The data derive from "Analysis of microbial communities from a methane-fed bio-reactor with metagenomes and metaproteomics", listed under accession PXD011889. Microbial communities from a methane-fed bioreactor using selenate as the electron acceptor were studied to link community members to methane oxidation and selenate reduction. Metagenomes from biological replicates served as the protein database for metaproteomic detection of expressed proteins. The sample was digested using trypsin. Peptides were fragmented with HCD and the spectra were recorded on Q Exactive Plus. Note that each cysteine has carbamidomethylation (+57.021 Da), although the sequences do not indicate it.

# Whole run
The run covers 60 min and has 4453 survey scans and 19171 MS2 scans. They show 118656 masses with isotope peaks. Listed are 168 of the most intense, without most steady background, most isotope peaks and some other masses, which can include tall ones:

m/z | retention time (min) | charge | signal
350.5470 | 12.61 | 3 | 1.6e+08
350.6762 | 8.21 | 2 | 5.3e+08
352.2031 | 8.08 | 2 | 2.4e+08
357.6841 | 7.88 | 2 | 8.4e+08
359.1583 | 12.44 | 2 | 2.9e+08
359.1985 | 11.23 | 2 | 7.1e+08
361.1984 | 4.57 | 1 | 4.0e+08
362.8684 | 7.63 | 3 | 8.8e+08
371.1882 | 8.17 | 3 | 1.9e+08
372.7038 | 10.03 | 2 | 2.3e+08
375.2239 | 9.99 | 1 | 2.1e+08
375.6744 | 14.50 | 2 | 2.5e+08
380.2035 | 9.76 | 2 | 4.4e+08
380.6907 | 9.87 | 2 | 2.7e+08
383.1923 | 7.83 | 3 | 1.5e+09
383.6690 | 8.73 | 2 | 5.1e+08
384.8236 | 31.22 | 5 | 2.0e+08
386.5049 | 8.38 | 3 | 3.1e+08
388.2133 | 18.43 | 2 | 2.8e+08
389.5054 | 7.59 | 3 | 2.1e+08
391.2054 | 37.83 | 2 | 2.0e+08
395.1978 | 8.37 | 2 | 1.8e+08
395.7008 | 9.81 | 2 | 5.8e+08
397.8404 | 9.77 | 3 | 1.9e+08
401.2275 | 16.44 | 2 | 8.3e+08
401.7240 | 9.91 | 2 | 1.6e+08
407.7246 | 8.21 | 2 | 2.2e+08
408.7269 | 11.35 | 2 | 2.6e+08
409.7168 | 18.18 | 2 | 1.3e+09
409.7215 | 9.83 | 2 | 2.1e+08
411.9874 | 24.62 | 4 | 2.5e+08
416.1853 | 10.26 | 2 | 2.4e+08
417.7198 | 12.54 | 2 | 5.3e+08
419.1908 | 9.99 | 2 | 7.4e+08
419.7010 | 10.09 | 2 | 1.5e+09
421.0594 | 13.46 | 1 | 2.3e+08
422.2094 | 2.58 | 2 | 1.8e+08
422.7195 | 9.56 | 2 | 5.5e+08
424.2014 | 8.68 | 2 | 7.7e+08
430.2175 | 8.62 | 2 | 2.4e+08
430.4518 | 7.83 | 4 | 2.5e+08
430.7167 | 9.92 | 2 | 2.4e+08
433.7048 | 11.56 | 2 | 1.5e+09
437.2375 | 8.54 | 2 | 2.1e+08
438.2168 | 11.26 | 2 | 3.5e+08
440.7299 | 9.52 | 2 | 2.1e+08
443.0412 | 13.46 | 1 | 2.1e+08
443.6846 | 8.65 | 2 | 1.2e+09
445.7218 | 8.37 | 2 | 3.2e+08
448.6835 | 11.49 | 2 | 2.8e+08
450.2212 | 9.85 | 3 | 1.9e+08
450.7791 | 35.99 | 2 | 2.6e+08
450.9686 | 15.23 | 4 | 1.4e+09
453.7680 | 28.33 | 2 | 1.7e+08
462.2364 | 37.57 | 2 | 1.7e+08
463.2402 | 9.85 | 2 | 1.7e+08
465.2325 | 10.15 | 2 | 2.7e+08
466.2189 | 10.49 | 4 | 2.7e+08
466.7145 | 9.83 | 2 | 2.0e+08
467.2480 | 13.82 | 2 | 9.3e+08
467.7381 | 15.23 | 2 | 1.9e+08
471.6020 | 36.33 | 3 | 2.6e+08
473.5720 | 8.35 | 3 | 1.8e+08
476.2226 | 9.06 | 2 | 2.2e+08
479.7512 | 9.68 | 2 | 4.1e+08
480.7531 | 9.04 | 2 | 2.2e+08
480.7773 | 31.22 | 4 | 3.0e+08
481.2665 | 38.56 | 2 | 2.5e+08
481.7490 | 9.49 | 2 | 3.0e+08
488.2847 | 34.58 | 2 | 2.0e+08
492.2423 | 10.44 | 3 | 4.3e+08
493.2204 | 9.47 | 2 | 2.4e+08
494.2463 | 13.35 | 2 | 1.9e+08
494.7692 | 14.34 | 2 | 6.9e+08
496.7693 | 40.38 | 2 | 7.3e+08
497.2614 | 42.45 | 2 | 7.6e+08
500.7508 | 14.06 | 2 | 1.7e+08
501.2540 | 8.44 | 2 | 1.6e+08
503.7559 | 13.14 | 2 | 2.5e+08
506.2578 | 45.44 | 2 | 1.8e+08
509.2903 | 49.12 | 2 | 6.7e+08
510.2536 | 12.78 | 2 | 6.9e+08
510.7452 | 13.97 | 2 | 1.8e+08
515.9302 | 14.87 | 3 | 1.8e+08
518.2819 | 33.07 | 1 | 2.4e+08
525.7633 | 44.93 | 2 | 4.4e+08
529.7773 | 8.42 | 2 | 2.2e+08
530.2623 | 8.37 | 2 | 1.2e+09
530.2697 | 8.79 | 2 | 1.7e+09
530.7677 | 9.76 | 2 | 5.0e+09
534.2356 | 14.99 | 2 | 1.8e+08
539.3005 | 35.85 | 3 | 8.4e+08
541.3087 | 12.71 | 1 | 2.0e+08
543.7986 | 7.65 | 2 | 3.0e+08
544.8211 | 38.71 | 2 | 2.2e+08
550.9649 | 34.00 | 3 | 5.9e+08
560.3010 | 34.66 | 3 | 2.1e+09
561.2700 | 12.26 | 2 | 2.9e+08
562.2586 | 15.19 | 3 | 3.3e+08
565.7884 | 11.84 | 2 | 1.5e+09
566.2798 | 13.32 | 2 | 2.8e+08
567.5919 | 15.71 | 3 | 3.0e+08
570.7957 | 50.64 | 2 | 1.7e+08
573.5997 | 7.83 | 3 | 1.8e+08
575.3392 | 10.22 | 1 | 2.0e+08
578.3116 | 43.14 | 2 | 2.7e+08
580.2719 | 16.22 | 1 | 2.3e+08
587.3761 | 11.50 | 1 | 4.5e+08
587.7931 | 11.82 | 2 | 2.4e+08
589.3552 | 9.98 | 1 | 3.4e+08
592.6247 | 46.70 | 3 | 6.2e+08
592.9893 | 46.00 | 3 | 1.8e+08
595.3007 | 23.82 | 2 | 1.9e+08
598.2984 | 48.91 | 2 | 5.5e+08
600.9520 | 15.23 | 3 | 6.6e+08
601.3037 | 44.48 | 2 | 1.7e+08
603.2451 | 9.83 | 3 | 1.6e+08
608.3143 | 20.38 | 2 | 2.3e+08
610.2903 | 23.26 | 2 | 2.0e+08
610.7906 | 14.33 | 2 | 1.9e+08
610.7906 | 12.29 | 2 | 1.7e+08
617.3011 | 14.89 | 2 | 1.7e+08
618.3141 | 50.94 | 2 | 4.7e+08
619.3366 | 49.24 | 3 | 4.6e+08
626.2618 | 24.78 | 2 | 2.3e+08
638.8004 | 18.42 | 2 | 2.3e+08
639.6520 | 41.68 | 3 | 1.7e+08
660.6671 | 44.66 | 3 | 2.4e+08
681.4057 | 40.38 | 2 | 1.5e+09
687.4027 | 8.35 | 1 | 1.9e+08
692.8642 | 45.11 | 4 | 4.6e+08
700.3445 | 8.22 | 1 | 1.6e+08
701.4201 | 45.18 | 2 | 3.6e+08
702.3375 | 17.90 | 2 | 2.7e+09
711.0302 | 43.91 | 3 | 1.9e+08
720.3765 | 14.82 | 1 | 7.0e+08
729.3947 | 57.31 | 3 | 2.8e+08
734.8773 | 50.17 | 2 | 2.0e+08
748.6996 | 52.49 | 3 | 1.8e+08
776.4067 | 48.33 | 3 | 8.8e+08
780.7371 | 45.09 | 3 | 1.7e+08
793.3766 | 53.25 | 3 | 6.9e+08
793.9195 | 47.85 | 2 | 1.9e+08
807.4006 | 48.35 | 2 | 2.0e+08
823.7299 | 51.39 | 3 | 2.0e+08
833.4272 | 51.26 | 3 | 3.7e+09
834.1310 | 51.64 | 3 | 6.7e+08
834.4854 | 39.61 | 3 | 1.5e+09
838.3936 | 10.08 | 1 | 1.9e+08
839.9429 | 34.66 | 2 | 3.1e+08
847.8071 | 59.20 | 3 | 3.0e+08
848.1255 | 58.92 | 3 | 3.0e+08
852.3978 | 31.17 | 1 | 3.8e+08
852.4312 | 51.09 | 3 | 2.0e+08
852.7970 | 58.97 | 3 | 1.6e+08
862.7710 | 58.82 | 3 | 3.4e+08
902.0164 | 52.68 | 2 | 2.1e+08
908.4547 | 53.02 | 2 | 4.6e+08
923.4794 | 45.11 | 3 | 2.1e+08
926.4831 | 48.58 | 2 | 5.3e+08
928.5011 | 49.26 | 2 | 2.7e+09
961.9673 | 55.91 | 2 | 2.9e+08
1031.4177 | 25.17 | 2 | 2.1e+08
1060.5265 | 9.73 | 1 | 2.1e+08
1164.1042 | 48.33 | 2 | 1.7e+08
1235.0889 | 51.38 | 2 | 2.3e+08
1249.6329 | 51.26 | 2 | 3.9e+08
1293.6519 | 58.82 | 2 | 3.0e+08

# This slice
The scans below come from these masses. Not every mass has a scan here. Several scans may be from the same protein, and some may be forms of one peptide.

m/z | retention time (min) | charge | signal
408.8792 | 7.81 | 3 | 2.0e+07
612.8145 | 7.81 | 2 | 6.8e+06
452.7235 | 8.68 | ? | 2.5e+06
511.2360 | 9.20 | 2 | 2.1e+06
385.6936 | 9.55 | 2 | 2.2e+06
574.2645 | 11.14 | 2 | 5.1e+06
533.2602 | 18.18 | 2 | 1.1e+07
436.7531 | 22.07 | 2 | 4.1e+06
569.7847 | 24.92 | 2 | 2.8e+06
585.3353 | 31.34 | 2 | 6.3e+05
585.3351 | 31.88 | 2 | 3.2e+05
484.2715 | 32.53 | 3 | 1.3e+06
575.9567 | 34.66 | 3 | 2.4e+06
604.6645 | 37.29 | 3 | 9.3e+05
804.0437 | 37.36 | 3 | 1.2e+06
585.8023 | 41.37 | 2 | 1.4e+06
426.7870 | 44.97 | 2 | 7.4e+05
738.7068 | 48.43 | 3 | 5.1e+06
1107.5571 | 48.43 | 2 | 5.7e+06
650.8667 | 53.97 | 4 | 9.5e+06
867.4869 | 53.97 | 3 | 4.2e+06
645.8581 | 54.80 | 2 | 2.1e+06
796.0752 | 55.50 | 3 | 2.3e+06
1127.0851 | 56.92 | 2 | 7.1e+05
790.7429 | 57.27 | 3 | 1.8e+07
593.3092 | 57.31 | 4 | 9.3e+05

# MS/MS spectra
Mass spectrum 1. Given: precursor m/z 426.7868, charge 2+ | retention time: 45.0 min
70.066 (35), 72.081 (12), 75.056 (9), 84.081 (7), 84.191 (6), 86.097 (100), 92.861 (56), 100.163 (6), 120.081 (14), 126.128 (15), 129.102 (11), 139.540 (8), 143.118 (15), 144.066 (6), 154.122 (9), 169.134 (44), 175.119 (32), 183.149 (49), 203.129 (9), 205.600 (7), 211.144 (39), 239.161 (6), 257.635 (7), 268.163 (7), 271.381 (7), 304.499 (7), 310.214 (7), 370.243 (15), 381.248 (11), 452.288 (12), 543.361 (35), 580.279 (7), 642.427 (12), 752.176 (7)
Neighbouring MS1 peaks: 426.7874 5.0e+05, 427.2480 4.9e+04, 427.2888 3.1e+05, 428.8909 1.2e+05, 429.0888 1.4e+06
Fragment matches:
* 175.12 = y1 +R
* 543.36 = y5
* 642.43 = y6 +V
* 370.24 = y7++ +P
* 211.14 = b2 +IP
* 310.21 = b3 +V
* 381.25 = b4 +A
* 452.29 = b5 +A
* 183.15 = a2
* 268.16 = int. PVA
* 70.07 = Imm-P
* 72.08 = Imm-V
* 86.10 = Imm-L/I
Proposed peptide: IPVAALLR
Confidence in the match: probable, 85%
Source protein: ABC transporter permease (LMG27198_24810, A0A9W6LSN1, Methylocystis echinoides)

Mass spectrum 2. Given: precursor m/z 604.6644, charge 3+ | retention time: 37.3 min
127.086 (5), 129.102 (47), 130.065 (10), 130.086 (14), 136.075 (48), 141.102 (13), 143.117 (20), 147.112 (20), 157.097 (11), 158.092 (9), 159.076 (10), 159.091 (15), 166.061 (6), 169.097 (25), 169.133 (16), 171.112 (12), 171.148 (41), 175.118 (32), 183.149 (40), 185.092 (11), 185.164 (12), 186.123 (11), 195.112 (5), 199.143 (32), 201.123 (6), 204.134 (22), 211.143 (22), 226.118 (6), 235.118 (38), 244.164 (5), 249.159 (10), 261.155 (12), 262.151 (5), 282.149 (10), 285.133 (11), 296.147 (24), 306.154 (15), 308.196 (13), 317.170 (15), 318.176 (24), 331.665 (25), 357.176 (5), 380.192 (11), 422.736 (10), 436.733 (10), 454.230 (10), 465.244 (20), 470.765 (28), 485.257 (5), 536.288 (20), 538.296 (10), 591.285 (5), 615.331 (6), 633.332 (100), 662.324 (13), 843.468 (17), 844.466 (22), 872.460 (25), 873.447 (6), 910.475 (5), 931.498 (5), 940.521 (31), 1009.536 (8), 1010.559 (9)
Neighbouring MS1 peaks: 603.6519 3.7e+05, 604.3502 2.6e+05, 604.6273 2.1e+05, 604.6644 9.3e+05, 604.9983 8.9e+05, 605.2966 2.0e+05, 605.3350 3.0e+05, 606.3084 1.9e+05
Fragment matches:
* 147.11 = y1 +K
* 157.10 = b2 +GV
* 591.29 = b6
* 662.32 = b7 +A
* 130.09 = y1-NH3
* 129.10 = a2
* 186.12 = a3
* 159.09 = Imm-W
Proposed peptide: GVGFTEAPRGALAHWIK selected as M+2
Confidence in the match: possible, 40%
Source protein: Uptake hydrogenase large subunit (EHO51_17480, A0A3G8MAN2, Methylocystis rosea), if the peptide is right

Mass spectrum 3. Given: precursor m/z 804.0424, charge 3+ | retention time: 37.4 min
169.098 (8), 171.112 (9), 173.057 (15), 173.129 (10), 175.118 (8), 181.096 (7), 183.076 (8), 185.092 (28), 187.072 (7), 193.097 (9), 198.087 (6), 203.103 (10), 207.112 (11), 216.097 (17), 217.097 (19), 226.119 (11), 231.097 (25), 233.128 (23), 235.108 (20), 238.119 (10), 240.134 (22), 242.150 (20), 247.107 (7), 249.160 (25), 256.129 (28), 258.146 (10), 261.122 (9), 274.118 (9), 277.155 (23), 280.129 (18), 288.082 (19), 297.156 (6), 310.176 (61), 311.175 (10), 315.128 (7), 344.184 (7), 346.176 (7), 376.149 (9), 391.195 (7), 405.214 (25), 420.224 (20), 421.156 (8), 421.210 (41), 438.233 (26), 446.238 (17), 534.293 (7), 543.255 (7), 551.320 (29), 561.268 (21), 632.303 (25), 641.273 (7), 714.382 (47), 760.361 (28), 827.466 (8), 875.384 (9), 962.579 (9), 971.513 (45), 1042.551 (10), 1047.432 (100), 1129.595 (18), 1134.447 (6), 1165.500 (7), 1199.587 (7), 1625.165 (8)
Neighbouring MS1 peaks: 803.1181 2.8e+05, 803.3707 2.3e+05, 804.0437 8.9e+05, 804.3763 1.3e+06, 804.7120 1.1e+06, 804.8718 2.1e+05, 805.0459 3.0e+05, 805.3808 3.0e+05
Fragment matches:
* 310.18 = y2 +YK
* 438.23 = y3 +Q
* 551.32 = y4 +L
* 714.38 = y5 +Y
* 827.47 = y6 +I
* 971.51 = y8 +GS
* 1042.55 = y9 +A
* 1129.60 = y10 +S
* 446.24 = b4
* 561.27 = b5 +D
* 632.30 = b6 +A
* 760.36 = b7 +Q
* 875.38 = b8 +D
* 1047.43 = b10 +GD
* 641.27 = b12++ +FS
* 420.22 = y3-H2O
* 421.21 = y3-NH3
* 534.29 = y4-NH3
* 1199.59 = y11-NH3
* 169.10 = b2-NH3
* 543.26 = b5-H2O
* 173.06 = int. DG
* 187.07 = int. DA
* 198.09 = int. SAG-H2O
* 207.11 = int. FS-CO
* 216.10 = int. SAG
* 217.10 = int. FS-H2O
* 233.13 = int. PY-CO
* 235.11 = int. FS
* 240.13 = int. GSI-H2O
* 242.15 = int. LQ
* 249.16 = int. IY-CO
* 258.15 = int. GSI
* 261.12 = int. PY
* 277.16 = int. IY
* 288.08 = int. DGD
* 315.13 = int. DAQ
* 376.15 = int. PYD
* 405.21 = int. YLQ
Proposed peptide: KGPYDAQDGDFSSAGSIYLQYK
Confidence in the match: confident, 99%
Source protein: a variant or close relative of TonB-dependent receptor (EHO51_01055, A0A3G8M1A0, Methylocystis rosea)

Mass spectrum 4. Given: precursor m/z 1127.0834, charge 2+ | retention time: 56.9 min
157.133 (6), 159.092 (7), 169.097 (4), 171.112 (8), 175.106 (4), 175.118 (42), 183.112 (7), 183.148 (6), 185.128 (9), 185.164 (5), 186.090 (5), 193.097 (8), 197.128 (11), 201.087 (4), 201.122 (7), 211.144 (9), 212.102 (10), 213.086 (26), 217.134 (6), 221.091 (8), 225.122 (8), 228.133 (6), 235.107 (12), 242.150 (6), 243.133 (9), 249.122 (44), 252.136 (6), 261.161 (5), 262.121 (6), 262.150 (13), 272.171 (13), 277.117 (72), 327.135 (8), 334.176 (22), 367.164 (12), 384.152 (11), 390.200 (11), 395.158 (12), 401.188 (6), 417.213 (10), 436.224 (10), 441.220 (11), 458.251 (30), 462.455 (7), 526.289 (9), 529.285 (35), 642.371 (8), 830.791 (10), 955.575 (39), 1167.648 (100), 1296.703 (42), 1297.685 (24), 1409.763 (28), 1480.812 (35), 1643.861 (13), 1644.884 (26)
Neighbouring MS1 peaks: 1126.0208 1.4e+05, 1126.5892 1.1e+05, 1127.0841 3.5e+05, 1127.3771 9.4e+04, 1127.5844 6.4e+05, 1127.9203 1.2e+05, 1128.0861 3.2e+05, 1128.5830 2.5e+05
Fragment matches:
* 175.12 = y1 +R
* 458.25 = y3 +PW
* 529.29 = y4 +A
* 642.37 = y5 +I
* 955.58 = y8 +ITV
* 1167.65 = y10 +PD
* 1296.70 = y11 +E
* 1409.76 = y12 +L
* 1480.81 = y13 +A
* 1643.86 = y14 +Y
* 277.12 = b2 +FE
* 390.20 = b3 +L
* 441.22 = y3-NH3
* 249.12 = a2
* 157.13 = int. AL-CO
* 169.10 = int. AP
* 171.11 = int. LG
* 183.11 = int. TV-H2O
* 185.13 = int. AL
* 193.10 = int. GY-CO
* 201.12 = int. TV
* 213.09 = int. PD
* 221.09 = int. GY
* 225.12 = int. EL-H2O
* 235.11 = int. YA
* 243.13 = int. EL
* 327.14 = int. YY
* 334.18 = int. LGY
* 384.15 = int. GYY
* 526.29 = int. PDITV
* 159.09 = Imm-W
Proposed peptide: FELGYYALEPDITVIAPWR
Confidence in the match: confident, 99%
Source protein: Argininosuccinate synthase (argG, A0ABX6EJS6, Methylocystis rosea)

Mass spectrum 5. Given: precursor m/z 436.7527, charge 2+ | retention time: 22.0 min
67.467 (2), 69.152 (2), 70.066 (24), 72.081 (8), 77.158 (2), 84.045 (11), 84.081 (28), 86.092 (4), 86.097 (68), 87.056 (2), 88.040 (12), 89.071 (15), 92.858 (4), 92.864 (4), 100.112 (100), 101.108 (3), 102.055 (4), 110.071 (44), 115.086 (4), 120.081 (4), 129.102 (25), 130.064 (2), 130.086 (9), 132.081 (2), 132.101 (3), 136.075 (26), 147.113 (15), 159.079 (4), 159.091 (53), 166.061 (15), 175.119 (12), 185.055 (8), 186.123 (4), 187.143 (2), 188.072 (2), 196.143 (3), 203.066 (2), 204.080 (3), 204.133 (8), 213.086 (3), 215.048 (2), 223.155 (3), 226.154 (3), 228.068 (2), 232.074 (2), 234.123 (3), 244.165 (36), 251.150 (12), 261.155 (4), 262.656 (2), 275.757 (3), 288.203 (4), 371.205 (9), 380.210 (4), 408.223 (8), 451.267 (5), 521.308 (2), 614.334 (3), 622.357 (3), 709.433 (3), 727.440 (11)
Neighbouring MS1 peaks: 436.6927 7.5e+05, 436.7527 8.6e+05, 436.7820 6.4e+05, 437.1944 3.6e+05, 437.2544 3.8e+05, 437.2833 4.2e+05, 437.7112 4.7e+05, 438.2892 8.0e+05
Fragment matches:
* 147.11 = y1 +K
* 204.13 = y2 +G
* 261.16 = y3 +G
* 408.22 = y4 +F
* 521.31 = y5 +I
* 622.36 = y6 +T
* 380.21 = y7++ +H
* 251.15 = b2 +IH
* 129.10 = y1-H2O
* 130.09 = y1-NH3
* 186.12 = y2-H2O
* 371.21 = y7-H2O++
* 223.16 = a2
* 84.08 = Imm-K-NH3
* 86.10 = Imm-L/I
* 101.11 = Imm-K
* 110.07 = Imm-H
* 120.08 = Imm-F
Proposed peptide: IHTIFGGK
Confidence in the match: confident, 99%
Source protein: Uptake hydrogenase large subunit (EHO51_17480, A0A3G8MAN2, Methylocystis rosea)

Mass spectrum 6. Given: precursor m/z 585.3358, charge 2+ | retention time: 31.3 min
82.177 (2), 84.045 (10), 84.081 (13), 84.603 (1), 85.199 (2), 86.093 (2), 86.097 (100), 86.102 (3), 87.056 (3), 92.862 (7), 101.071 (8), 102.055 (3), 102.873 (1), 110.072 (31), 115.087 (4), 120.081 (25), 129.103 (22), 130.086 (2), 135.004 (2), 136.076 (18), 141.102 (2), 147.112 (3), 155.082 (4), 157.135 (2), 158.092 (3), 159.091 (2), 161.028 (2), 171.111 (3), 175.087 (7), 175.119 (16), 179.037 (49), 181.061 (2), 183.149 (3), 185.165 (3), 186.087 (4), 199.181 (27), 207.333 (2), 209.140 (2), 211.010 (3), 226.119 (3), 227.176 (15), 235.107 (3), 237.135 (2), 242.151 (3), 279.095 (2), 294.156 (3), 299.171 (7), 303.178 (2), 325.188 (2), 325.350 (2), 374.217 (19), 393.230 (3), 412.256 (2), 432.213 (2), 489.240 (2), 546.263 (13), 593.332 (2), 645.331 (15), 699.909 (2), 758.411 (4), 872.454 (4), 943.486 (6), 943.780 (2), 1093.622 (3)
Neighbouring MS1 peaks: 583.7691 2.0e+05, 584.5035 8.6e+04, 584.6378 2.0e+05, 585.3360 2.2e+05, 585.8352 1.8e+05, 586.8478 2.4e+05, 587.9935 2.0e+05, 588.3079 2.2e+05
Fragment matches:
* 175.12 = y1 +R
* 303.18 = y2 +Q
* 374.22 = y3 +A
* 489.24 = y4 +N[+0.9840]
* 546.26 = y5 +G
* 645.33 = y6 +V
* 758.41 = y7 +L
* 872.45 = y8 +N
* 943.49 = y9 +A
* 227.18 = b2 +LL
* 412.26 = b4 +AN
* 158.09 = y1-NH3
* 199.18 = a2
* 186.09 = int. AN
* 299.17 = int. LAN
* 84.05 = Imm-Q-NH3
* 86.10 = Imm-L/I
* 87.06 = Imm-N
* 101.07 = Imm-Q
Proposed peptide: LLANLVGN[+0.9840]AQR
Confidence in the match: confident, 99%
Source protein: histidine kinase (LMG27198_23890, A0A9W6LSD9, Methylocystis echinoides)

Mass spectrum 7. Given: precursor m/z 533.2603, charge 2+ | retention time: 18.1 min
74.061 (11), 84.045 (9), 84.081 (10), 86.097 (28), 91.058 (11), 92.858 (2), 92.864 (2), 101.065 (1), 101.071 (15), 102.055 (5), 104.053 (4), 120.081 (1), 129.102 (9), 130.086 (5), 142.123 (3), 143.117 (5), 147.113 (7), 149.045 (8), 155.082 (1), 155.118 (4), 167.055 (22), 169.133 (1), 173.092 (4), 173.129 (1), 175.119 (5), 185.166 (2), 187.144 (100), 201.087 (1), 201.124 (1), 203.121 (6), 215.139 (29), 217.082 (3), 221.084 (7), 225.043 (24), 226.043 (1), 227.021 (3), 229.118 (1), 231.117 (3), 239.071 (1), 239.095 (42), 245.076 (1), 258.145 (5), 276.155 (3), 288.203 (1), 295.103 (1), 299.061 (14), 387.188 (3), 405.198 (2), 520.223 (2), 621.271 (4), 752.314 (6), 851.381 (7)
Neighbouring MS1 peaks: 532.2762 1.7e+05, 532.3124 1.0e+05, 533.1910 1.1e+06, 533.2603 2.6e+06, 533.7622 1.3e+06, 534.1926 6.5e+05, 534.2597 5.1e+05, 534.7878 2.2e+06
Fragment matches:
* 147.11 = y1 +K
* 276.16 = y2 +E
* 405.20 = y3 +E
* 520.22 = y4 +D
* 621.27 = y5 +T
* 752.31 = y6 +M
* 851.38 = y7 +V
* 215.14 = b2 +TL
* 129.10 = y1-H2O
* 130.09 = y1-NH3
* 258.15 = y2-H2O
* 387.19 = y3-H2O
* 74.06 = a1
* 187.14 = a2
* 203.12 = int. VM-CO
* 217.08 = int. TD
* 231.12 = int. VM
* 245.08 = int. DE
* 84.05 = Imm-E-H2O
* 84.08 = Imm-K-NH3
* 86.10 = Imm-L/I
* 102.06 = Imm-E
* 104.05 = Imm-M
Proposed peptide: TLVMTDEEK
Confidence in the match: confident, 99%
Source protein: ATP-dependent zinc metalloprotease FtsH (ftsH, A0A3G8M756, Methylocystis rosea)

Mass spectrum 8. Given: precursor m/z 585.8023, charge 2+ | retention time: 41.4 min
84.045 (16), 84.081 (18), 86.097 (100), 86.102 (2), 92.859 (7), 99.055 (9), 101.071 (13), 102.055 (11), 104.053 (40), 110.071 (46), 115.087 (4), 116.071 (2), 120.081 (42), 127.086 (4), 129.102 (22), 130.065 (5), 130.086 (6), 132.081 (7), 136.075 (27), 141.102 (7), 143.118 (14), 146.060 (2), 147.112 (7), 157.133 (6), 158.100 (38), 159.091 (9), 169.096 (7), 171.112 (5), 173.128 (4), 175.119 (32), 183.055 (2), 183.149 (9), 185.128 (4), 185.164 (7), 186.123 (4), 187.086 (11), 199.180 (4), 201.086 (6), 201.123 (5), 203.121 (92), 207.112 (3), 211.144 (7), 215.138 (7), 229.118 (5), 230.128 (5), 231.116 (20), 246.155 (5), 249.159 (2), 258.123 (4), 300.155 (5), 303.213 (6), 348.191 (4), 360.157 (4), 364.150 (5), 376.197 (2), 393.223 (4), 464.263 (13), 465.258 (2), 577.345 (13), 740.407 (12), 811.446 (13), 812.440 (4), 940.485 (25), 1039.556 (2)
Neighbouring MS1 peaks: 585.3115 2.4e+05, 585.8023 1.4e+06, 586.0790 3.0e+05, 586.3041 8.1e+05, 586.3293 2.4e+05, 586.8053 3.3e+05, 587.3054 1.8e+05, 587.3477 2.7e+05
Fragment matches:
* 175.12 = y1 +R
* 246.16 = y2 +A
* 393.22 = y3 +F
* 464.26 = y4 +A
* 577.35 = y5 +L
* 740.41 = y6 +Y
* 811.45 = y7 +A
* 940.49 = y8 +E
* 1039.56 = y9 +V
* 231.12 = b2 +MV
* 360.16 = b3 +E
* 376.20 = y3-NH3
* 203.12 = a2
* 157.13 = int. LA-CO
* 185.13 = int. LA
* 201.09 = int. EA
* 201.12 = int. VE-CO
* 229.12 = int. VE
* 300.16 = int. VEA
* 348.19 = int. AYL
* 364.15 = int. EAY
* 84.05 = Imm-E-H2O
* 86.10 = Imm-L/I
* 102.06 = Imm-E
* 104.05 = Imm-M
* 120.08 = Imm-F
* 136.08 = Imm-Y
Proposed peptide: MVEAYLAFAR
Confidence in the match: confident, 99%
Source protein: histidine kinase (LMG27198_23890, A0A9W6LSD9, Methylocystis echinoides)

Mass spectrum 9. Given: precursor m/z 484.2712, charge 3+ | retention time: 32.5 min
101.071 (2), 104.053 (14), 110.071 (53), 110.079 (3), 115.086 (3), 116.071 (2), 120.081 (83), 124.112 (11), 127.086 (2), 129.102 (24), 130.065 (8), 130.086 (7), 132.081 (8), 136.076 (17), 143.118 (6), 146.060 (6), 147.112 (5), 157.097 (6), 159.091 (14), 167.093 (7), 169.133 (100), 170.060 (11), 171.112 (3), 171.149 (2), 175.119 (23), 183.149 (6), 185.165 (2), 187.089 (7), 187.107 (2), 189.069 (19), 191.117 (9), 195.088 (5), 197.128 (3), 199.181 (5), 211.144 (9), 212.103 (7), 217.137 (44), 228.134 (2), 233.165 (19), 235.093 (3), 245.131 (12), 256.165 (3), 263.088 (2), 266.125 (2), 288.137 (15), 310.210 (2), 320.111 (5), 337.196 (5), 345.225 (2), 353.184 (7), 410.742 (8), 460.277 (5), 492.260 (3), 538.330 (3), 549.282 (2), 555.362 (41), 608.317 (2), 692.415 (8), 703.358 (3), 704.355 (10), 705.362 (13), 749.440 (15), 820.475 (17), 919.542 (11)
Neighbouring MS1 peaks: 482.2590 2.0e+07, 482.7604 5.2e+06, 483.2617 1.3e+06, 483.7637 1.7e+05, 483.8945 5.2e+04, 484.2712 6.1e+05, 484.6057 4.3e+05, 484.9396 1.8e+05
Fragment matches:
* 175.12 = y1 +R
* 345.23 = y3 +VA
* 555.36 = y5 +PI
* 692.42 = y6 +H
* 749.44 = y7 +G
* 820.48 = y8 +A
* 410.74 = y8++
* 919.54 = y9 +V
* 460.28 = y9++
* 245.13 = b2 +LM
* 217.14 = a2
* 228.13 = int. VAG
* 256.17 = int. GVV
* 266.13 = int. AGH
* 288.14 = int. MGV
* 310.21 = int. PIV
* 320.11 = int. MMG
* 104.05 = Imm-M
* 110.07 = Imm-H
Proposed peptide: LMMGVVAGHPIVAR
Confidence in the match: confident, 99%
Source protein: 3-phosphoshikimate 1-carboxyvinyltransferase (aroA, A0A9W6GVL6, Methylocystis echinoides)

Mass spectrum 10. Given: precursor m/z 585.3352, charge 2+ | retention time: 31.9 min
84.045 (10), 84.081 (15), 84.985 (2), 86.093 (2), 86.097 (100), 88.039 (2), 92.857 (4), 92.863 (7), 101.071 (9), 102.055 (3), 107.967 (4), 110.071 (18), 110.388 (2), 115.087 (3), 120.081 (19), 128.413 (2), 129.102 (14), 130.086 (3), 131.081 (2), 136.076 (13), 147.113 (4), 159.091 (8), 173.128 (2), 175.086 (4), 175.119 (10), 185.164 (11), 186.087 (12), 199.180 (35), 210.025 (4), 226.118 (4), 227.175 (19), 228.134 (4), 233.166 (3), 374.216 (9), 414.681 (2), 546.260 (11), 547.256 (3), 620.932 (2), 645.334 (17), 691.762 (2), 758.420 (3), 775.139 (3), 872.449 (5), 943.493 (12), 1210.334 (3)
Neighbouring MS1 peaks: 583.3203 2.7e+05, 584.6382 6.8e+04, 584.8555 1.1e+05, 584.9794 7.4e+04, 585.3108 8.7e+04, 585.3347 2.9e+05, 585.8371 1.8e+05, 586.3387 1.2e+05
The same precursor as scan 6. The peaks in common include scan 6's b2, y1, y3, y5, y6, y7, y8 and y9.
Fragment matches:
* 175.12 = y1 +R
* 374.22 = y3 +AQ
* 546.26 = y5 +GN[+0.9840]
* 645.33 = y6 +V
* 758.42 = y7 +L
* 872.45 = y8 +N
* 943.49 = y9 +A
* 227.18 = b2 +LL
* 199.18 = a2
* 186.09 = int. AN
* 228.13 = int. NL
* 84.05 = Imm-Q-NH3
* 86.10 = Imm-L/I
* 101.07 = Imm-Q
Proposed peptide: LLANLVGN[+0.9840]AQR
Confidence in the match: probable, 95%
Source protein: histidine kinase (LMG27198_23890, A0A9W6LSD9, Methylocystis echinoides)

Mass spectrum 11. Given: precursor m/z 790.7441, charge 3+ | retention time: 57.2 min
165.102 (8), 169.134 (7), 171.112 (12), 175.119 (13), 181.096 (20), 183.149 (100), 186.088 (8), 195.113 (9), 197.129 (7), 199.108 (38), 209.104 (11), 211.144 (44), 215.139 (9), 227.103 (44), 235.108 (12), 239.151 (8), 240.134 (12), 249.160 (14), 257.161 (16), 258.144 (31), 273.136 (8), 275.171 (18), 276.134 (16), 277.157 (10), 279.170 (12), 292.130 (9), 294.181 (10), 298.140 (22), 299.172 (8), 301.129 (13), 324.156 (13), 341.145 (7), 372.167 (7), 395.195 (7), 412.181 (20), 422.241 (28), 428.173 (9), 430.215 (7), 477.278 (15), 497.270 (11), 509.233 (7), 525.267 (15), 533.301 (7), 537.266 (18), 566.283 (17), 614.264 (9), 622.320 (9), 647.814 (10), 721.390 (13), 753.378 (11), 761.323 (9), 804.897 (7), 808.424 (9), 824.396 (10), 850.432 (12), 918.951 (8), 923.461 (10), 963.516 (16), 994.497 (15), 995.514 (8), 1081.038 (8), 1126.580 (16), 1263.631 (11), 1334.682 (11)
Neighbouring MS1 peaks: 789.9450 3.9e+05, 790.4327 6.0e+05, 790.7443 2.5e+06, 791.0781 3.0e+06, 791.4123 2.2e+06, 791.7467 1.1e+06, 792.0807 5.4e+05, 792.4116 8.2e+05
Fragment matches:
* 275.17 = y2 +QK
* 422.24 = y3 +F
* 537.27 = y4 +D
* 721.39 = y6 +AL
* 850.43 = y7 +E
* 963.52 = y8 +L
* 1126.58 = y9 +Y
* 1263.63 = y10 +H
* 1334.68 = y11 +A
* 211.14 = b2 +LP
* 622.32 = b6
* 257.16 = y2-H2O
* 258.14 = y2-NH3
* 923.46 = y16-NH3++
* 183.15 = a2
* 298.14 = int. PEA
* 299.17 = int. ANL
* 324.16 = int. PPE
* 372.17 = int. AHY
* 395.20 = int. PPEA
* 412.18 = int. PEAN
* 430.22 = int. ANLM
* 509.23 = int. PPEAN
* 525.27 = int. PEANL
Proposed peptide: LPPEANLMAVAHYLEALDFQK
Confidence in the match: confident, 99%
Source protein: Uptake hydrogenase large subunit (EHO51_17480, A0A3G8MAN2, Methylocystis rosea)

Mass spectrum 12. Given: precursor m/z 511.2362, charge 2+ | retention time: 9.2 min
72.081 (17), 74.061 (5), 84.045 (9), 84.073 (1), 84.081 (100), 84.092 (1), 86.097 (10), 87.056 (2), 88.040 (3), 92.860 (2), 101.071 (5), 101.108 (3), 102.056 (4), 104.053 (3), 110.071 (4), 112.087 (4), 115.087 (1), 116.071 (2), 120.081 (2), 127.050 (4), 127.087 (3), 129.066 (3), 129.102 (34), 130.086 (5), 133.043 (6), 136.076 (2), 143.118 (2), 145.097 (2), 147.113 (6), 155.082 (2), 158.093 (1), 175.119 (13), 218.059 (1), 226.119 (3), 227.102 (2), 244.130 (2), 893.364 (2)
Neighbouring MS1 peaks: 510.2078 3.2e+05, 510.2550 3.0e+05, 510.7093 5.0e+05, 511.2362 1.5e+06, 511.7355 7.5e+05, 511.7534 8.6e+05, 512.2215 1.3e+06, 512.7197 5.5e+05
Fragment matches:
* 175.12 = y1 +R
* 893.36 = y7
* 244.13 = b2 +KD
* 158.09 = y1-NH3
* 226.12 = b2-H2O
* 227.10 = b2-NH3
* 101.11 = a1
* 72.08 = Imm-V
* 84.05 = Imm-E-H2O
* 84.08 = Imm-K-NH3
* 88.04 = Imm-D
* 102.06 = Imm-E
* 104.05 = Imm-M
* 112.09 = Imm-R-NH3
Proposed peptide: KDVDEMER
Confidence in the match: probable, 90%
Source protein: histidine kinase (LMG27198_23890, A0A9W6LSD9, Methylocystis echinoides)

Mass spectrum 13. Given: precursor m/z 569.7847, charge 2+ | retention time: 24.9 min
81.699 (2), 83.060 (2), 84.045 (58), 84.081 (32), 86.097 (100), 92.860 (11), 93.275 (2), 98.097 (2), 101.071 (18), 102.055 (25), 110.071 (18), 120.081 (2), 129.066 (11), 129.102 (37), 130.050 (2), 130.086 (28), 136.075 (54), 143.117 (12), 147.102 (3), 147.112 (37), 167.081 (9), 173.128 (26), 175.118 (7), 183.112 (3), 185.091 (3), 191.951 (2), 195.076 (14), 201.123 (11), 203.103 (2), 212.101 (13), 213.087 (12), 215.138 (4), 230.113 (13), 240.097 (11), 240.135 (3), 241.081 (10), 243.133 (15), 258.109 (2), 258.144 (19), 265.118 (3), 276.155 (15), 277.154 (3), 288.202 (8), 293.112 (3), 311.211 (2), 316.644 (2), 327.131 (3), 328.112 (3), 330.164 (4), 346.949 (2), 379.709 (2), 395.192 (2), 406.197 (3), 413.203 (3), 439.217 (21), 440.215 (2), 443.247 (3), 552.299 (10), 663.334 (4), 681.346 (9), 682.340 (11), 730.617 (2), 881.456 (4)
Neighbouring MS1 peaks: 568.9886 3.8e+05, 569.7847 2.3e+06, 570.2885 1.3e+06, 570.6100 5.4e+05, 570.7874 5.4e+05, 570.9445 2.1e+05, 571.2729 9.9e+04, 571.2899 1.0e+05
Fragment matches:
* 147.11 = y1 +K
* 276.16 = y2 +E
* 439.22 = y3 +Y
* 552.30 = y4 +I
* 681.35 = y5 +E
* 881.46 = y7 +SL
* 258.11 = b2 +QE
* 129.10 = y1-H2O
* 130.09 = y1-NH3
* 258.14 = y2-H2O
* 663.33 = y5-H2O
* 240.10 = b2-H2O
* 241.08 = b2-NH3
* 327.13 = b3-H2O
* 328.11 = b3-NH3
* 440.22 = b4-H2O
* 682.34 = b6-H2O
* 101.07 = a1
* 230.11 = a2
* 173.13 = int. SL-CO
* 183.11 = int. SL-H2O
* 201.12 = int. SL
* 215.14 = int. LE-CO
* 243.13 = int. LE
* 265.12 = int. YE-CO
* 277.15 = int. IY
* 293.11 = int. YE
* 330.16 = int. ESL
* 406.20 = int. EIY
* 443.25 = int. SLEI
* 84.05 = Imm-E-H2O
* 84.08 = Imm-K-NH3
* 86.10 = Imm-L/I
* 102.06 = Imm-E
* 136.08 = Imm-Y
Proposed peptide: QESLEIYEK
Confidence in the match: confident, 98%
Source protein: GatB/YqeY domain-containing protein (F7D13_01865, A0ABX6EDB2, Methylocystis rosea)

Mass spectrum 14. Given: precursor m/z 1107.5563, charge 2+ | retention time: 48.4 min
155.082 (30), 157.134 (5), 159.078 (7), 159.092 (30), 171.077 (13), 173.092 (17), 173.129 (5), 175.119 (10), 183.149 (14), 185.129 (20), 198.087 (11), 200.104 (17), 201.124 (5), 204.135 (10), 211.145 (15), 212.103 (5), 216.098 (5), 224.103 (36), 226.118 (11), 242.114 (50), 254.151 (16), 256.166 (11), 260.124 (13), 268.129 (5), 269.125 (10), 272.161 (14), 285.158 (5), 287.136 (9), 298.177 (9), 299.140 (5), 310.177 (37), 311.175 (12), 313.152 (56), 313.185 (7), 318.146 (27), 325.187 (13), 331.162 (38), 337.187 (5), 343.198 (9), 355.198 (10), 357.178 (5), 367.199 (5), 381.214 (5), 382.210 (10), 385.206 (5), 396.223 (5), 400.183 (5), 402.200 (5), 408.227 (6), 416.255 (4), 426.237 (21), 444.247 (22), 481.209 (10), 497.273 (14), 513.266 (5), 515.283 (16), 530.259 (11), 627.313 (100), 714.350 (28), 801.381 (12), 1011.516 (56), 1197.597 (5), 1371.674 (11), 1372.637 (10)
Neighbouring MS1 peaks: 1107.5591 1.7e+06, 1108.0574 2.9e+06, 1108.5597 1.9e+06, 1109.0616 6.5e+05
Fragment matches:
* 310.18 = y2 +YK
* 530.26 = y4 +GY
* 627.31 = y5 +P
* 714.35 = y6 +S
* 801.38 = y7 +S
* 1011.52 = y9 +PL
* 1197.60 = y10 +W
* 1371.67 = y12 +SS
* 173.09 = b2 +AT
* 260.12 = b3 +S
* 331.16 = b4 +A
* 444.25 = b5 +L
* 515.28 = b6 +A
* 155.08 = b2-H2O
* 242.11 = b3-H2O
* 313.15 = b4-H2O
* 426.24 = b5-H2O
* 497.27 = b6-H2O
* 416.26 = a5
* 157.13 = int. AL-CO
* 159.08 = int. SA
* 173.13 = int. SI-CO
* 183.15 = int. PL-CO
* 185.13 = int. AL
* 198.09 = int. QS-H2O
* 200.10 = int. AQ
* 201.12 = int. SI
* 211.15 = int. PL
* 216.10 = int. QS
* 254.15 = int. SAL-H2O
* 256.17 = int. ALA
* 269.13 = int. AQS-H2O
* 272.16 = int. SAL
* 287.14 = int. AQS
* 298.18 = int. PLS
* 313.19 = int. LAQ
* 318.15 = int. PGY
* 343.20 = int. SALA
* 385.21 = int. PLSS
* 481.21 = int. PGYY
* 159.09 = Imm-W
Proposed peptide: ATSALAQSISSWPLSSPGYYK
Confidence in the match: confident, 99%
Source protein: Uptake hydrogenase large subunit (EHO51_17480, A0A3G8MAN2, Methylocystis rosea)

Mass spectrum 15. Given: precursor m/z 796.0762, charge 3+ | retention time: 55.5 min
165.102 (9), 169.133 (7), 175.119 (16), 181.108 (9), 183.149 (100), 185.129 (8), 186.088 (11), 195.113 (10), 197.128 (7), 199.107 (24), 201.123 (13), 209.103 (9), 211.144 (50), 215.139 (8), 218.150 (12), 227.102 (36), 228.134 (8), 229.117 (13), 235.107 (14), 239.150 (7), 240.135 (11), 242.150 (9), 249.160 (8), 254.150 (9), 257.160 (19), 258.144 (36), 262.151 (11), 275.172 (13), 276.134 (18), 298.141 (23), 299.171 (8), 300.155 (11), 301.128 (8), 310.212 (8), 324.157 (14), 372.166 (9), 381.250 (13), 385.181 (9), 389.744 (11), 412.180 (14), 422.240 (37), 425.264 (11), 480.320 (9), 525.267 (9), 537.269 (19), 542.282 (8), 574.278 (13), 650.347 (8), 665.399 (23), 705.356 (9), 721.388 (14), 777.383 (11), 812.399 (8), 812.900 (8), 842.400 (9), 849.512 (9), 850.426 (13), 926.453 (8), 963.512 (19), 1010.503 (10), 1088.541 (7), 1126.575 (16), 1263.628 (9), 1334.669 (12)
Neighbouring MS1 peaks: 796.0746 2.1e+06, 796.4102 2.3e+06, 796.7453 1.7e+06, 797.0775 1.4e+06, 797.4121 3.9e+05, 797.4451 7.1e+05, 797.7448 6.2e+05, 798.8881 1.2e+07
Compared with scan 11, this peptide measures about 16.00 Da heavier. Recurring here: scan 11's y3, y4, y6, y7, y8, y9, y10 and y11.
Fragment matches:
* 275.17 = y2 +QK
* 422.24 = y3 +F
* 537.27 = y4 +D
* 650.35 = y5 +L
* 721.39 = y6 +A
* 850.43 = y7 +E
* 963.51 = y8 +L
* 1126.58 = y9 +Y
* 1263.63 = y10 +H
* 1334.67 = y11 +A
* 1088.54 = y19++
* 211.14 = b2 +LP
* 257.16 = y2-H2O
* 258.14 = y2-NH3
* 183.15 = a2
* 242.15 = int. AVA
* 298.14 = int. PEA
* 299.17 = int. ANL
* 300.16 = int. ALD
* 324.16 = int. PPE
* 372.17 = int. AHY
* 412.18 = int. PEAN
* 525.27 = int. PEANL
Proposed peptide: LPPEANLM[+15.9949]AVAHYLEALDFQK
Confidence in the match: confident, 98%
Source protein: Uptake hydrogenase large subunit (EHO51_17480, A0A3G8MAN2, Methylocystis rosea)

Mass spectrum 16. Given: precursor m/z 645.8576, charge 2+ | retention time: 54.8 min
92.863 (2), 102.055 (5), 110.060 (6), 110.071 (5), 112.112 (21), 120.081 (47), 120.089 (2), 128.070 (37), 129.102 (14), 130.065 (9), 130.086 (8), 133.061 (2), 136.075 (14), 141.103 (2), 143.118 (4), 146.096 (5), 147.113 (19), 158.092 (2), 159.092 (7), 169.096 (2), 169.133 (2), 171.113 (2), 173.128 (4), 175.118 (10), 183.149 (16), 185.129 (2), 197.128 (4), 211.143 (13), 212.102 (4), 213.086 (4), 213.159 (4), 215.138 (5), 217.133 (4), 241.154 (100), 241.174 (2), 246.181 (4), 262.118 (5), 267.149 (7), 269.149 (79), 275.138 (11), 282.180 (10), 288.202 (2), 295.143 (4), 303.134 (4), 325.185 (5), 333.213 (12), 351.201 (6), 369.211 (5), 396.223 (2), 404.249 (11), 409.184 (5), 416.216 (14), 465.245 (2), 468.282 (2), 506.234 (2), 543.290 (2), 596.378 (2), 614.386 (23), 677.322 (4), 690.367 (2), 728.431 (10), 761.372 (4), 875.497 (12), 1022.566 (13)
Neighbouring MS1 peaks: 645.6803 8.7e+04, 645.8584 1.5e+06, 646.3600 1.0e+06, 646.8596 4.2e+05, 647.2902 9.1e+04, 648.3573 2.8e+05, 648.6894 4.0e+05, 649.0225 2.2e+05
Fragment matches:
* 147.11 = y1 +K
* 246.18 = y2 +V
* 333.21 = y3 +S
* 404.25 = y4 +A
* 614.39 = y6 +PI
* 728.43 = y7 +N
* 875.50 = y8 +F
* 1022.57 = y9 +F
* 269.15 = b2 +[+26.0157]-LE
* 416.22 = b3 +F
* 677.32 = b5 +FN
* 129.10 = y1-H2O
* 130.09 = y1-NH3
* 596.38 = y6-H2O
* 112.11 = a1
* 241.15 = a2
* 183.15 = int. PI-CO
* 185.13 = int. IA
* 211.14 = int. PI
* 212.10 = int. NP
* 262.12 = int. FN
* 267.15 = int. FF-CO
* 282.18 = int. PIA
* 295.14 = int. FF
* 325.19 = int. NPI
* 369.21 = int. PIAS
* 396.22 = int. NPIA
* 409.18 = int. FFN
* 468.28 = int. PIASV
* 102.06 = Imm-E
* 120.08 = Imm-F
Proposed peptide: [+26.0157]-LEFFNPIASVK
Confidence in the match: probable, 85%
Source protein: cysteine synthase (cysK, A0A3G8M5J6, Methylocystis rosea)

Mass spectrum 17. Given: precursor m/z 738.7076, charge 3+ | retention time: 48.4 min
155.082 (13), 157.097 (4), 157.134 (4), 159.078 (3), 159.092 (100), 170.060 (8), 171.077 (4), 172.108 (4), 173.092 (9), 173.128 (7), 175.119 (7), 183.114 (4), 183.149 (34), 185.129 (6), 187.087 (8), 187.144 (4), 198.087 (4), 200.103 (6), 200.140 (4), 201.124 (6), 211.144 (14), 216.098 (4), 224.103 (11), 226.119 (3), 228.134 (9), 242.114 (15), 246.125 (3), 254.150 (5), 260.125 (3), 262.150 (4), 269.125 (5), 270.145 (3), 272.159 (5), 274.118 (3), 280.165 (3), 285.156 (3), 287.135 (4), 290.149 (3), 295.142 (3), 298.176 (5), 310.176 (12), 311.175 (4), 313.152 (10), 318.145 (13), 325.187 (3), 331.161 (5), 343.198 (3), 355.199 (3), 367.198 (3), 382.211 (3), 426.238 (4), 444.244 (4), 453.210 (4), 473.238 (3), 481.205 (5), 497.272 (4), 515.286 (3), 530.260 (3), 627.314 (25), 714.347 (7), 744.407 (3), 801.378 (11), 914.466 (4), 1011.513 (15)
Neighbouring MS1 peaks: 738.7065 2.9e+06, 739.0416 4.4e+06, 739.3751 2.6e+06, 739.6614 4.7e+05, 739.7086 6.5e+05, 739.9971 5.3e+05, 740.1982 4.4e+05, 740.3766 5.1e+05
Same neutral mass as scan 14, at another charge and at about the same time. Shared peaks include scan 14's b5, b6, y2, y4, y5, y6, y7 and y9.
Fragment matches:
* 310.18 = y2 +YK
* 473.24 = y3 +Y
* 530.26 = y4 +G
* 627.31 = y5 +P
* 714.35 = y6 +S
* 801.38 = y7 +S
* 914.47 = y8 +L
* 1011.51 = y9 +P
* 173.09 = b2 +AT
* 260.13 = b3 +S
* 331.16 = b4 +A
* 444.24 = b5 +L
* 515.29 = b6 +A
* 155.08 = b2-H2O
* 242.11 = b3-H2O
* 313.15 = b4-H2O
* 426.24 = b5-H2O
* 497.27 = b6-H2O
* 157.13 = int. AL-CO
* 159.08 = int. SA
* 172.11 = int. AQ-CO
* 173.13 = int. SI-CO
* 183.11 = int. SI-H2O
* 183.15 = int. PL-CO
* 185.13 = int. AL
* 198.09 = int. QS-H2O
* 200.10 = int. AQ
* 201.12 = int. SI
* 211.14 = int. PL
* 216.10 = int. QS
* 246.13 = int. SW-CO
* 254.15 = int. SAL-H2O
* 269.13 = int. AQS-H2O
* 272.16 = int. SAL
* 274.12 = int. SW
* 280.17 = int. PLS-H2O
* 287.14 = int. AQS
* 298.18 = int. PLS
* 318.15 = int. PGY
* 343.20 = int. SALA
* 481.21 = int. PGYY
* 159.09 = Imm-W
Proposed peptide: ATSALAQSISSWPLSSPGYYK
Confidence in the match: confident, 99%
Source protein: Uptake hydrogenase large subunit (EHO51_17480, A0A3G8MAN2, Methylocystis rosea)

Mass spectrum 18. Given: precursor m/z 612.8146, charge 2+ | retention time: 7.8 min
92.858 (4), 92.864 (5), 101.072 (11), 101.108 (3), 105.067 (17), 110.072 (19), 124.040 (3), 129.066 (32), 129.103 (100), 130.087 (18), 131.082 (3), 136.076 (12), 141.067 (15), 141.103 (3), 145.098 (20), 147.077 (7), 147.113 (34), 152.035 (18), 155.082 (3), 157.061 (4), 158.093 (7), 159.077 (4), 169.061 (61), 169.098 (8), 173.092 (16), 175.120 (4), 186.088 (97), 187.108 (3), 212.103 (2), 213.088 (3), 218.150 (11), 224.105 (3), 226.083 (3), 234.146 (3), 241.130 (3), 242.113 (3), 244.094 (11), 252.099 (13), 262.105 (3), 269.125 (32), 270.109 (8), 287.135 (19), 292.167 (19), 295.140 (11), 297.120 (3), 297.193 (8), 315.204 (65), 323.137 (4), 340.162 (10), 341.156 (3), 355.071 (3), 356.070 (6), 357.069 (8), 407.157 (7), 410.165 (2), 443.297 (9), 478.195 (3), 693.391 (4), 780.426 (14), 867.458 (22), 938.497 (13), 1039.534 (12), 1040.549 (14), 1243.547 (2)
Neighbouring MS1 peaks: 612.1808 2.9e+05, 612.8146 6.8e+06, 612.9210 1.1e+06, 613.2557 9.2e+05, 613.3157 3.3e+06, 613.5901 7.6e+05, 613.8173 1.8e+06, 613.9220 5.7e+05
Fragment matches:
* 147.11 = y1 +K
* 218.15 = y2 +A
* 315.20 = y3 +P
* 443.30 = y4 +K
* 693.39 = y6 +SY
* 780.43 = y7 +S
* 867.46 = y8 +S
* 938.50 = y9 +A
* 1039.53 = y10 +T
* 186.09 = b2 +GQ
* 287.14 = b3 +T
* 129.10 = y1-H2O
* 130.09 = y1-NH3
* 297.19 = y3-H2O
* 169.06 = b2-NH3
* 269.13 = b3-H2O
* 270.11 = b3-NH3
* 340.16 = b4-H2O
* 158.09 = a2
* 131.08 = int. AS-CO
* 141.07 = int. AS-H2O
* 141.10 = int. PA-CO
* 145.10 = int. TA-CO
* 155.08 = int. TA-H2O
* 159.08 = int. AS
* 169.10 = int. PA
* 173.09 = int. TA
* 244.09 = int. SSS-H2O
* 262.11 = int. SSS
* 292.17 = int. YK
* 101.07 = Imm-Q
* 101.11 = Imm-K
* 136.08 = Imm-Y
Proposed peptide: GQTASSSYKPAK
Confidence in the match: confident, 99%
Source protein: Elongation factor P (efp, A0ABX6EFW0, Methylocystis rosea)

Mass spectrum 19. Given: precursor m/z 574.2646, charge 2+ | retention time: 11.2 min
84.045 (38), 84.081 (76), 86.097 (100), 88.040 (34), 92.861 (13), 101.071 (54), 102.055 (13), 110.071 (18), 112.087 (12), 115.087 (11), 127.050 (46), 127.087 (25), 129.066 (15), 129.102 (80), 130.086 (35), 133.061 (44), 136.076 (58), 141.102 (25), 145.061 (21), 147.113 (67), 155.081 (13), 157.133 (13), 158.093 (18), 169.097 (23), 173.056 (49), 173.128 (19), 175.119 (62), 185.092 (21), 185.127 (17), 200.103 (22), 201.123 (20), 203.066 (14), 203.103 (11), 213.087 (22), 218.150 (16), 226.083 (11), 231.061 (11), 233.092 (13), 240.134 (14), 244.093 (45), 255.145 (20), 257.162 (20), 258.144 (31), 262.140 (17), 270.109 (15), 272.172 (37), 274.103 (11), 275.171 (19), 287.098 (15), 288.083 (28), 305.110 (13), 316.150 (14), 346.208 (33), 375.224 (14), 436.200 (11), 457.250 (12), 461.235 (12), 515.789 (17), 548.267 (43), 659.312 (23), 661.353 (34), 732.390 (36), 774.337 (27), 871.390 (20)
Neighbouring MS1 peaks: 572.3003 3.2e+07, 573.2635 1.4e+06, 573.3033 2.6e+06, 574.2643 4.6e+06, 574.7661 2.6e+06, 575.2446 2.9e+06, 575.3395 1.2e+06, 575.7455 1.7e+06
Fragment matches:
* 147.11 = y1 +K
* 275.17 = y2 +Q
* 346.21 = y3 +A
* 461.24 = y4 +D
* 548.27 = y5 +S
* 661.35 = y6 +L
* 732.39 = y7 +A
* 173.06 = b2 +GD
* 288.08 = b3 +D
* 129.10 = y1-H2O
* 130.09 = y1-NH3
* 257.16 = y2-H2O
* 258.14 = y2-NH3
* 145.06 = a2
* 274.10 = int. SDA
* 316.15 = int. LSD
* 84.05 = Imm-Q-NH3
* 84.08 = Imm-K-NH3
* 86.10 = Imm-L/I
* 88.04 = Imm-D
* 101.07 = Imm-Q
Proposed peptide: GDDQALSDAQK
Confidence in the match: confident, 99%
Source protein: C-type cytochrome (F7D13_08915, A0ABX6EHB0, Methylocystis rosea)

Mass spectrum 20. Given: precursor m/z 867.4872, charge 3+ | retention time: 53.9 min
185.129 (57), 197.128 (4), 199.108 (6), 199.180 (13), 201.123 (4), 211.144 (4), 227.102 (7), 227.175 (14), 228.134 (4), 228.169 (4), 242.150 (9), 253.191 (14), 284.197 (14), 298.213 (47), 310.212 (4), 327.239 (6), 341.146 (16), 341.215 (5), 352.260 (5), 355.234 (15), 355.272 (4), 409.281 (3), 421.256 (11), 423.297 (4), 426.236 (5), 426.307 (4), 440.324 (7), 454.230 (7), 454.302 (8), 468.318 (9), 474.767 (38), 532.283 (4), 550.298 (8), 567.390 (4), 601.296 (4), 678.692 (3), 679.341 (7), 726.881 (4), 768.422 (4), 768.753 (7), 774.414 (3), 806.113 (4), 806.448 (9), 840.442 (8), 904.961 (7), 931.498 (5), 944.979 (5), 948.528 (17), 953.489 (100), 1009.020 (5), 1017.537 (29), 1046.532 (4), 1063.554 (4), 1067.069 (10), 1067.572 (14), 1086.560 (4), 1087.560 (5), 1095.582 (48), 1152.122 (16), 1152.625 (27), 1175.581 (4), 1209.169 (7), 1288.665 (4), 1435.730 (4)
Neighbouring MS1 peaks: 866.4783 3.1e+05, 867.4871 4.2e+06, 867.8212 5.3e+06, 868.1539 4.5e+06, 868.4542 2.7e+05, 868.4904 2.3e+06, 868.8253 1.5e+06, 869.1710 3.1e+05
Fragment matches:
* 421.26 = y3 +FVR
* 550.30 = y4 +E
* 679.34 = y5 +E
* 948.53 = y7 +LR
* 474.77 = y7++
* 1063.55 = y8 +D
* 532.28 = y8++
* 726.88 = y11++ +FIE
* 840.44 = y13++ +NI
* 904.96 = y14++ +E
* 953.49 = y15++ +P
* 1017.54 = y16++ +K
* 1067.07 = y17++ +V
* 1095.58 = y18++ +G
* 1152.12 = y19++ +L
* 768.42 = y19+++
* 806.11 = y20+++ +L
* 185.13 = b2 +AL
* 298.21 = b3 +L
* 468.32 = b5 +LG
* 567.39 = b6 +V
* 931.50 = y7-NH3
* 1046.53 = y8-NH3
* 1435.73 = y11-NH3
* 774.41 = y12-H2O++
* 944.98 = y15-NH3++
* 1009.02 = y16-NH3++
* 440.32 = a5
* 199.11 = int. PE-CO
* 199.18 = int. LL-CO
* 227.10 = int. PE
* 227.18 = int. LL
* 228.13 = int. NI
* 228.17 = int. VK
* 284.20 = int. LLG
* 341.15 = int. PEN
* 454.23 = int. PENI
* 601.30 = int. PENIF
* 768.75 = y19+++ M+1
* 806.45 = y20+++ M+1
* 1067.57 = y17++ M+1
* 1152.63 = y19++ M+1
Proposed peptide: ALLLGVKPENIFIEDLREEFVR
Confidence in the match: confident, 99%
Source protein: Argininosuccinate synthase (argG, A0ABX6EJS6, Methylocystis rosea)

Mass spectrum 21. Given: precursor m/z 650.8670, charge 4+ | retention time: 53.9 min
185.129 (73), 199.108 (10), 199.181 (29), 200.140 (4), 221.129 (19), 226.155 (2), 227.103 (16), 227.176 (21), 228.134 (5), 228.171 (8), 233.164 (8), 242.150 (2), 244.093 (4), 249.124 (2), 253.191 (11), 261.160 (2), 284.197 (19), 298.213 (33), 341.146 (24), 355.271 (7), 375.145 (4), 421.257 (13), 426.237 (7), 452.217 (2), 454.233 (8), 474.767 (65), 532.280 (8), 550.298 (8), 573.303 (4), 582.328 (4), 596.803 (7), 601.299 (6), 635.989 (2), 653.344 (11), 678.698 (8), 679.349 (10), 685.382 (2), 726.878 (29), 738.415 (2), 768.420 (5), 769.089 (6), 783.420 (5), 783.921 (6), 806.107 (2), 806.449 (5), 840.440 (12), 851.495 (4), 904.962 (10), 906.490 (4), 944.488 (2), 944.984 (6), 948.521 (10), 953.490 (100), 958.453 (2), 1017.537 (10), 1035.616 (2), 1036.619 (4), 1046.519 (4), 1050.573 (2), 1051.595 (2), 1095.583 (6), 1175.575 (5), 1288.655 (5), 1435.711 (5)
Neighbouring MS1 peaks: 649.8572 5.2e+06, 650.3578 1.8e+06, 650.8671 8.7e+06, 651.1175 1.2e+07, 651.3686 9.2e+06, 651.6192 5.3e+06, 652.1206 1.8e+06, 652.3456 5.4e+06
Same neutral mass as scan 20, in a different charge state and at about the same time. Shared peaks include scan 20's y11++, y13++, y14++, y15++, y16++, y18++, y19+++ and y20+++.
Fragment matches:
* 421.26 = y3 +FVR
* 550.30 = y4 +E
* 948.52 = y7 +LRE
* 474.77 = y7++
* 532.28 = y8++ +D
* 596.80 = y9++ +E
* 653.34 = y10++ +I
* 726.88 = y11++ +F
* 783.42 = y12++ +I
* 840.44 = y13++ +N
* 904.96 = y14++ +E
* 953.49 = y15++ +P
* 635.99 = y15+++
* 1017.54 = y16++ +K
* 678.70 = y16+++
* 1095.58 = y18++ +GV
* 768.42 = y19+++ +L
* 806.11 = y20+++ +L
* 185.13 = b2 +AL
* 298.21 = b3 +L
* 1035.62 = b10
* 1046.52 = y8-NH3
* 1175.58 = y9-NH3
* 1288.66 = y10-NH3
* 1435.71 = y11-NH3
* 944.49 = y15-H2O++
* 944.98 = y15-NH3++
* 199.11 = int. PE-CO
* 199.18 = int. LL-CO
* 200.14 = int. NI-CO
* 226.16 = int. KP
* 227.10 = int. PE
* 227.18 = int. LL
* 228.13 = int. NI
* 228.17 = int. VK
* 233.16 = int. IF-CO
* 244.09 = int. EN
* 261.16 = int. IF
* 284.20 = int. LLG
* 341.15 = int. PEN
* 454.23 = int. PENI
* 601.30 = int. PENIF
* 783.92 = y12++ M+1
Proposed peptide: ALLLGVKPENIFIEDLREEFVR
Confidence in the match: confident, 99%
Source protein: Argininosuccinate synthase (argG, A0ABX6EJS6, Methylocystis rosea)

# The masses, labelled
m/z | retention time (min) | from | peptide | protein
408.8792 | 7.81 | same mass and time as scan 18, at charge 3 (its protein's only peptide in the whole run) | GQTASSSYKPAK | efp (rests on one peptide)
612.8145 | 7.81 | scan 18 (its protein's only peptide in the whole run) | GQTASSSYKPAK | efp (rests on one peptide)
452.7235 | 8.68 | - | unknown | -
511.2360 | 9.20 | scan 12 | KDVDEMER | histidine kinase (A0A9W6LSD9)
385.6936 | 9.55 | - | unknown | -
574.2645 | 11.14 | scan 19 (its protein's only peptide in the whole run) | GDDQALSDAQK | C-type cytochrome (A0ABX6EHB0) (rests on one peptide)
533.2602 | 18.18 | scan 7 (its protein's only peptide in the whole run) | TLVMTDEEK | ftsH (rests on one peptide)
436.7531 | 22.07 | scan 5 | IHTIFGGK | Uptake hydrogenase large subunit (A0A3G8MAN2)
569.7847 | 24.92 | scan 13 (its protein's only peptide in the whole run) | QESLEIYEK | GatB/YqeY domain-containing protein (A0ABX6EDB2) (rests on one peptide)
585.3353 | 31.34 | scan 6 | LLANLVGN[+0.9840]AQR | histidine kinase (A0A9W6LSD9)
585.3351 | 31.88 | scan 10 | LLANLVGN[+0.9840]AQR | histidine kinase (A0A9W6LSD9)
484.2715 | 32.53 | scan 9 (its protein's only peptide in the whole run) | LMMGVVAGHPIVAR | aroA (rests on one peptide)
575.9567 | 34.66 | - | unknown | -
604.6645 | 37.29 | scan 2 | GVGFTEAPRGALAHWIK selected as M+2 (only a guess) | Uptake hydrogenase large subunit (A0A3G8MAN2), if the peptide is right
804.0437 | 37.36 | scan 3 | KGPYDAQDGDFSSAGSIYLQYK | a variant or close relative of TonB-dependent receptor (A0A3G8M1A0)
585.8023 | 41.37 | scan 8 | MVEAYLAFAR | histidine kinase (A0A9W6LSD9)
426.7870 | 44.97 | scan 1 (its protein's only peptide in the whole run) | IPVAALLR | ABC transporter permease (A0A9W6LSN1) (rests on one peptide)
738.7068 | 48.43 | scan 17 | ATSALAQSISSWPLSSPGYYK | Uptake hydrogenase large subunit (A0A3G8MAN2)
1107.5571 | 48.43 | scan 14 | ATSALAQSISSWPLSSPGYYK | Uptake hydrogenase large subunit (A0A3G8MAN2)
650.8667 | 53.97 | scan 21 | ALLLGVKPENIFIEDLREEFVR | argG
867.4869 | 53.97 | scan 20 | ALLLGVKPENIFIEDLREEFVR | argG
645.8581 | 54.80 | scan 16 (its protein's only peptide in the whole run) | [+26.0157]-LEFFNPIASVK | cysK (rests on one peptide)
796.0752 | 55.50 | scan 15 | LPPEANLM[+15.9949]AVAHYLEALDFQK | Uptake hydrogenase large subunit (A0A3G8MAN2)
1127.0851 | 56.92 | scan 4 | FELGYYALEPDITVIAPWR | argG
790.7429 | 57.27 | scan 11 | LPPEANLMAVAHYLEALDFQK | Uptake hydrogenase large subunit (A0A3G8MAN2)
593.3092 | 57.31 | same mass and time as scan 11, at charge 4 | LPPEANLMAVAHYLEALDFQK | Uptake hydrogenase large subunit (A0A3G8MAN2)

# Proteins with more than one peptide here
- Scans 4, 20 and 21: 2 peptides of Argininosuccinate synthase (argG, A0ABX6EJS6, Methylocystis rosea). These scans cover residues 56-77 and 135-153 of its 412 residues.
- Scans 5, 11, 14, 15 and 17: 3 peptides of Uptake hydrogenase large subunit (EHO51_17480, A0A3G8MAN2, Methylocystis rosea). These scans cover residues 170-190, 220-240 and 245-252 of its 623 residues. Scan 2 may belong here too.
- Scans 6, 8, 10 and 12: 3 peptides of histidine kinase (LMG27198_23890, A0A9W6LSD9, Methylocystis echinoides). These scans cover residues 290-307 and 357-367 of its 456 residues.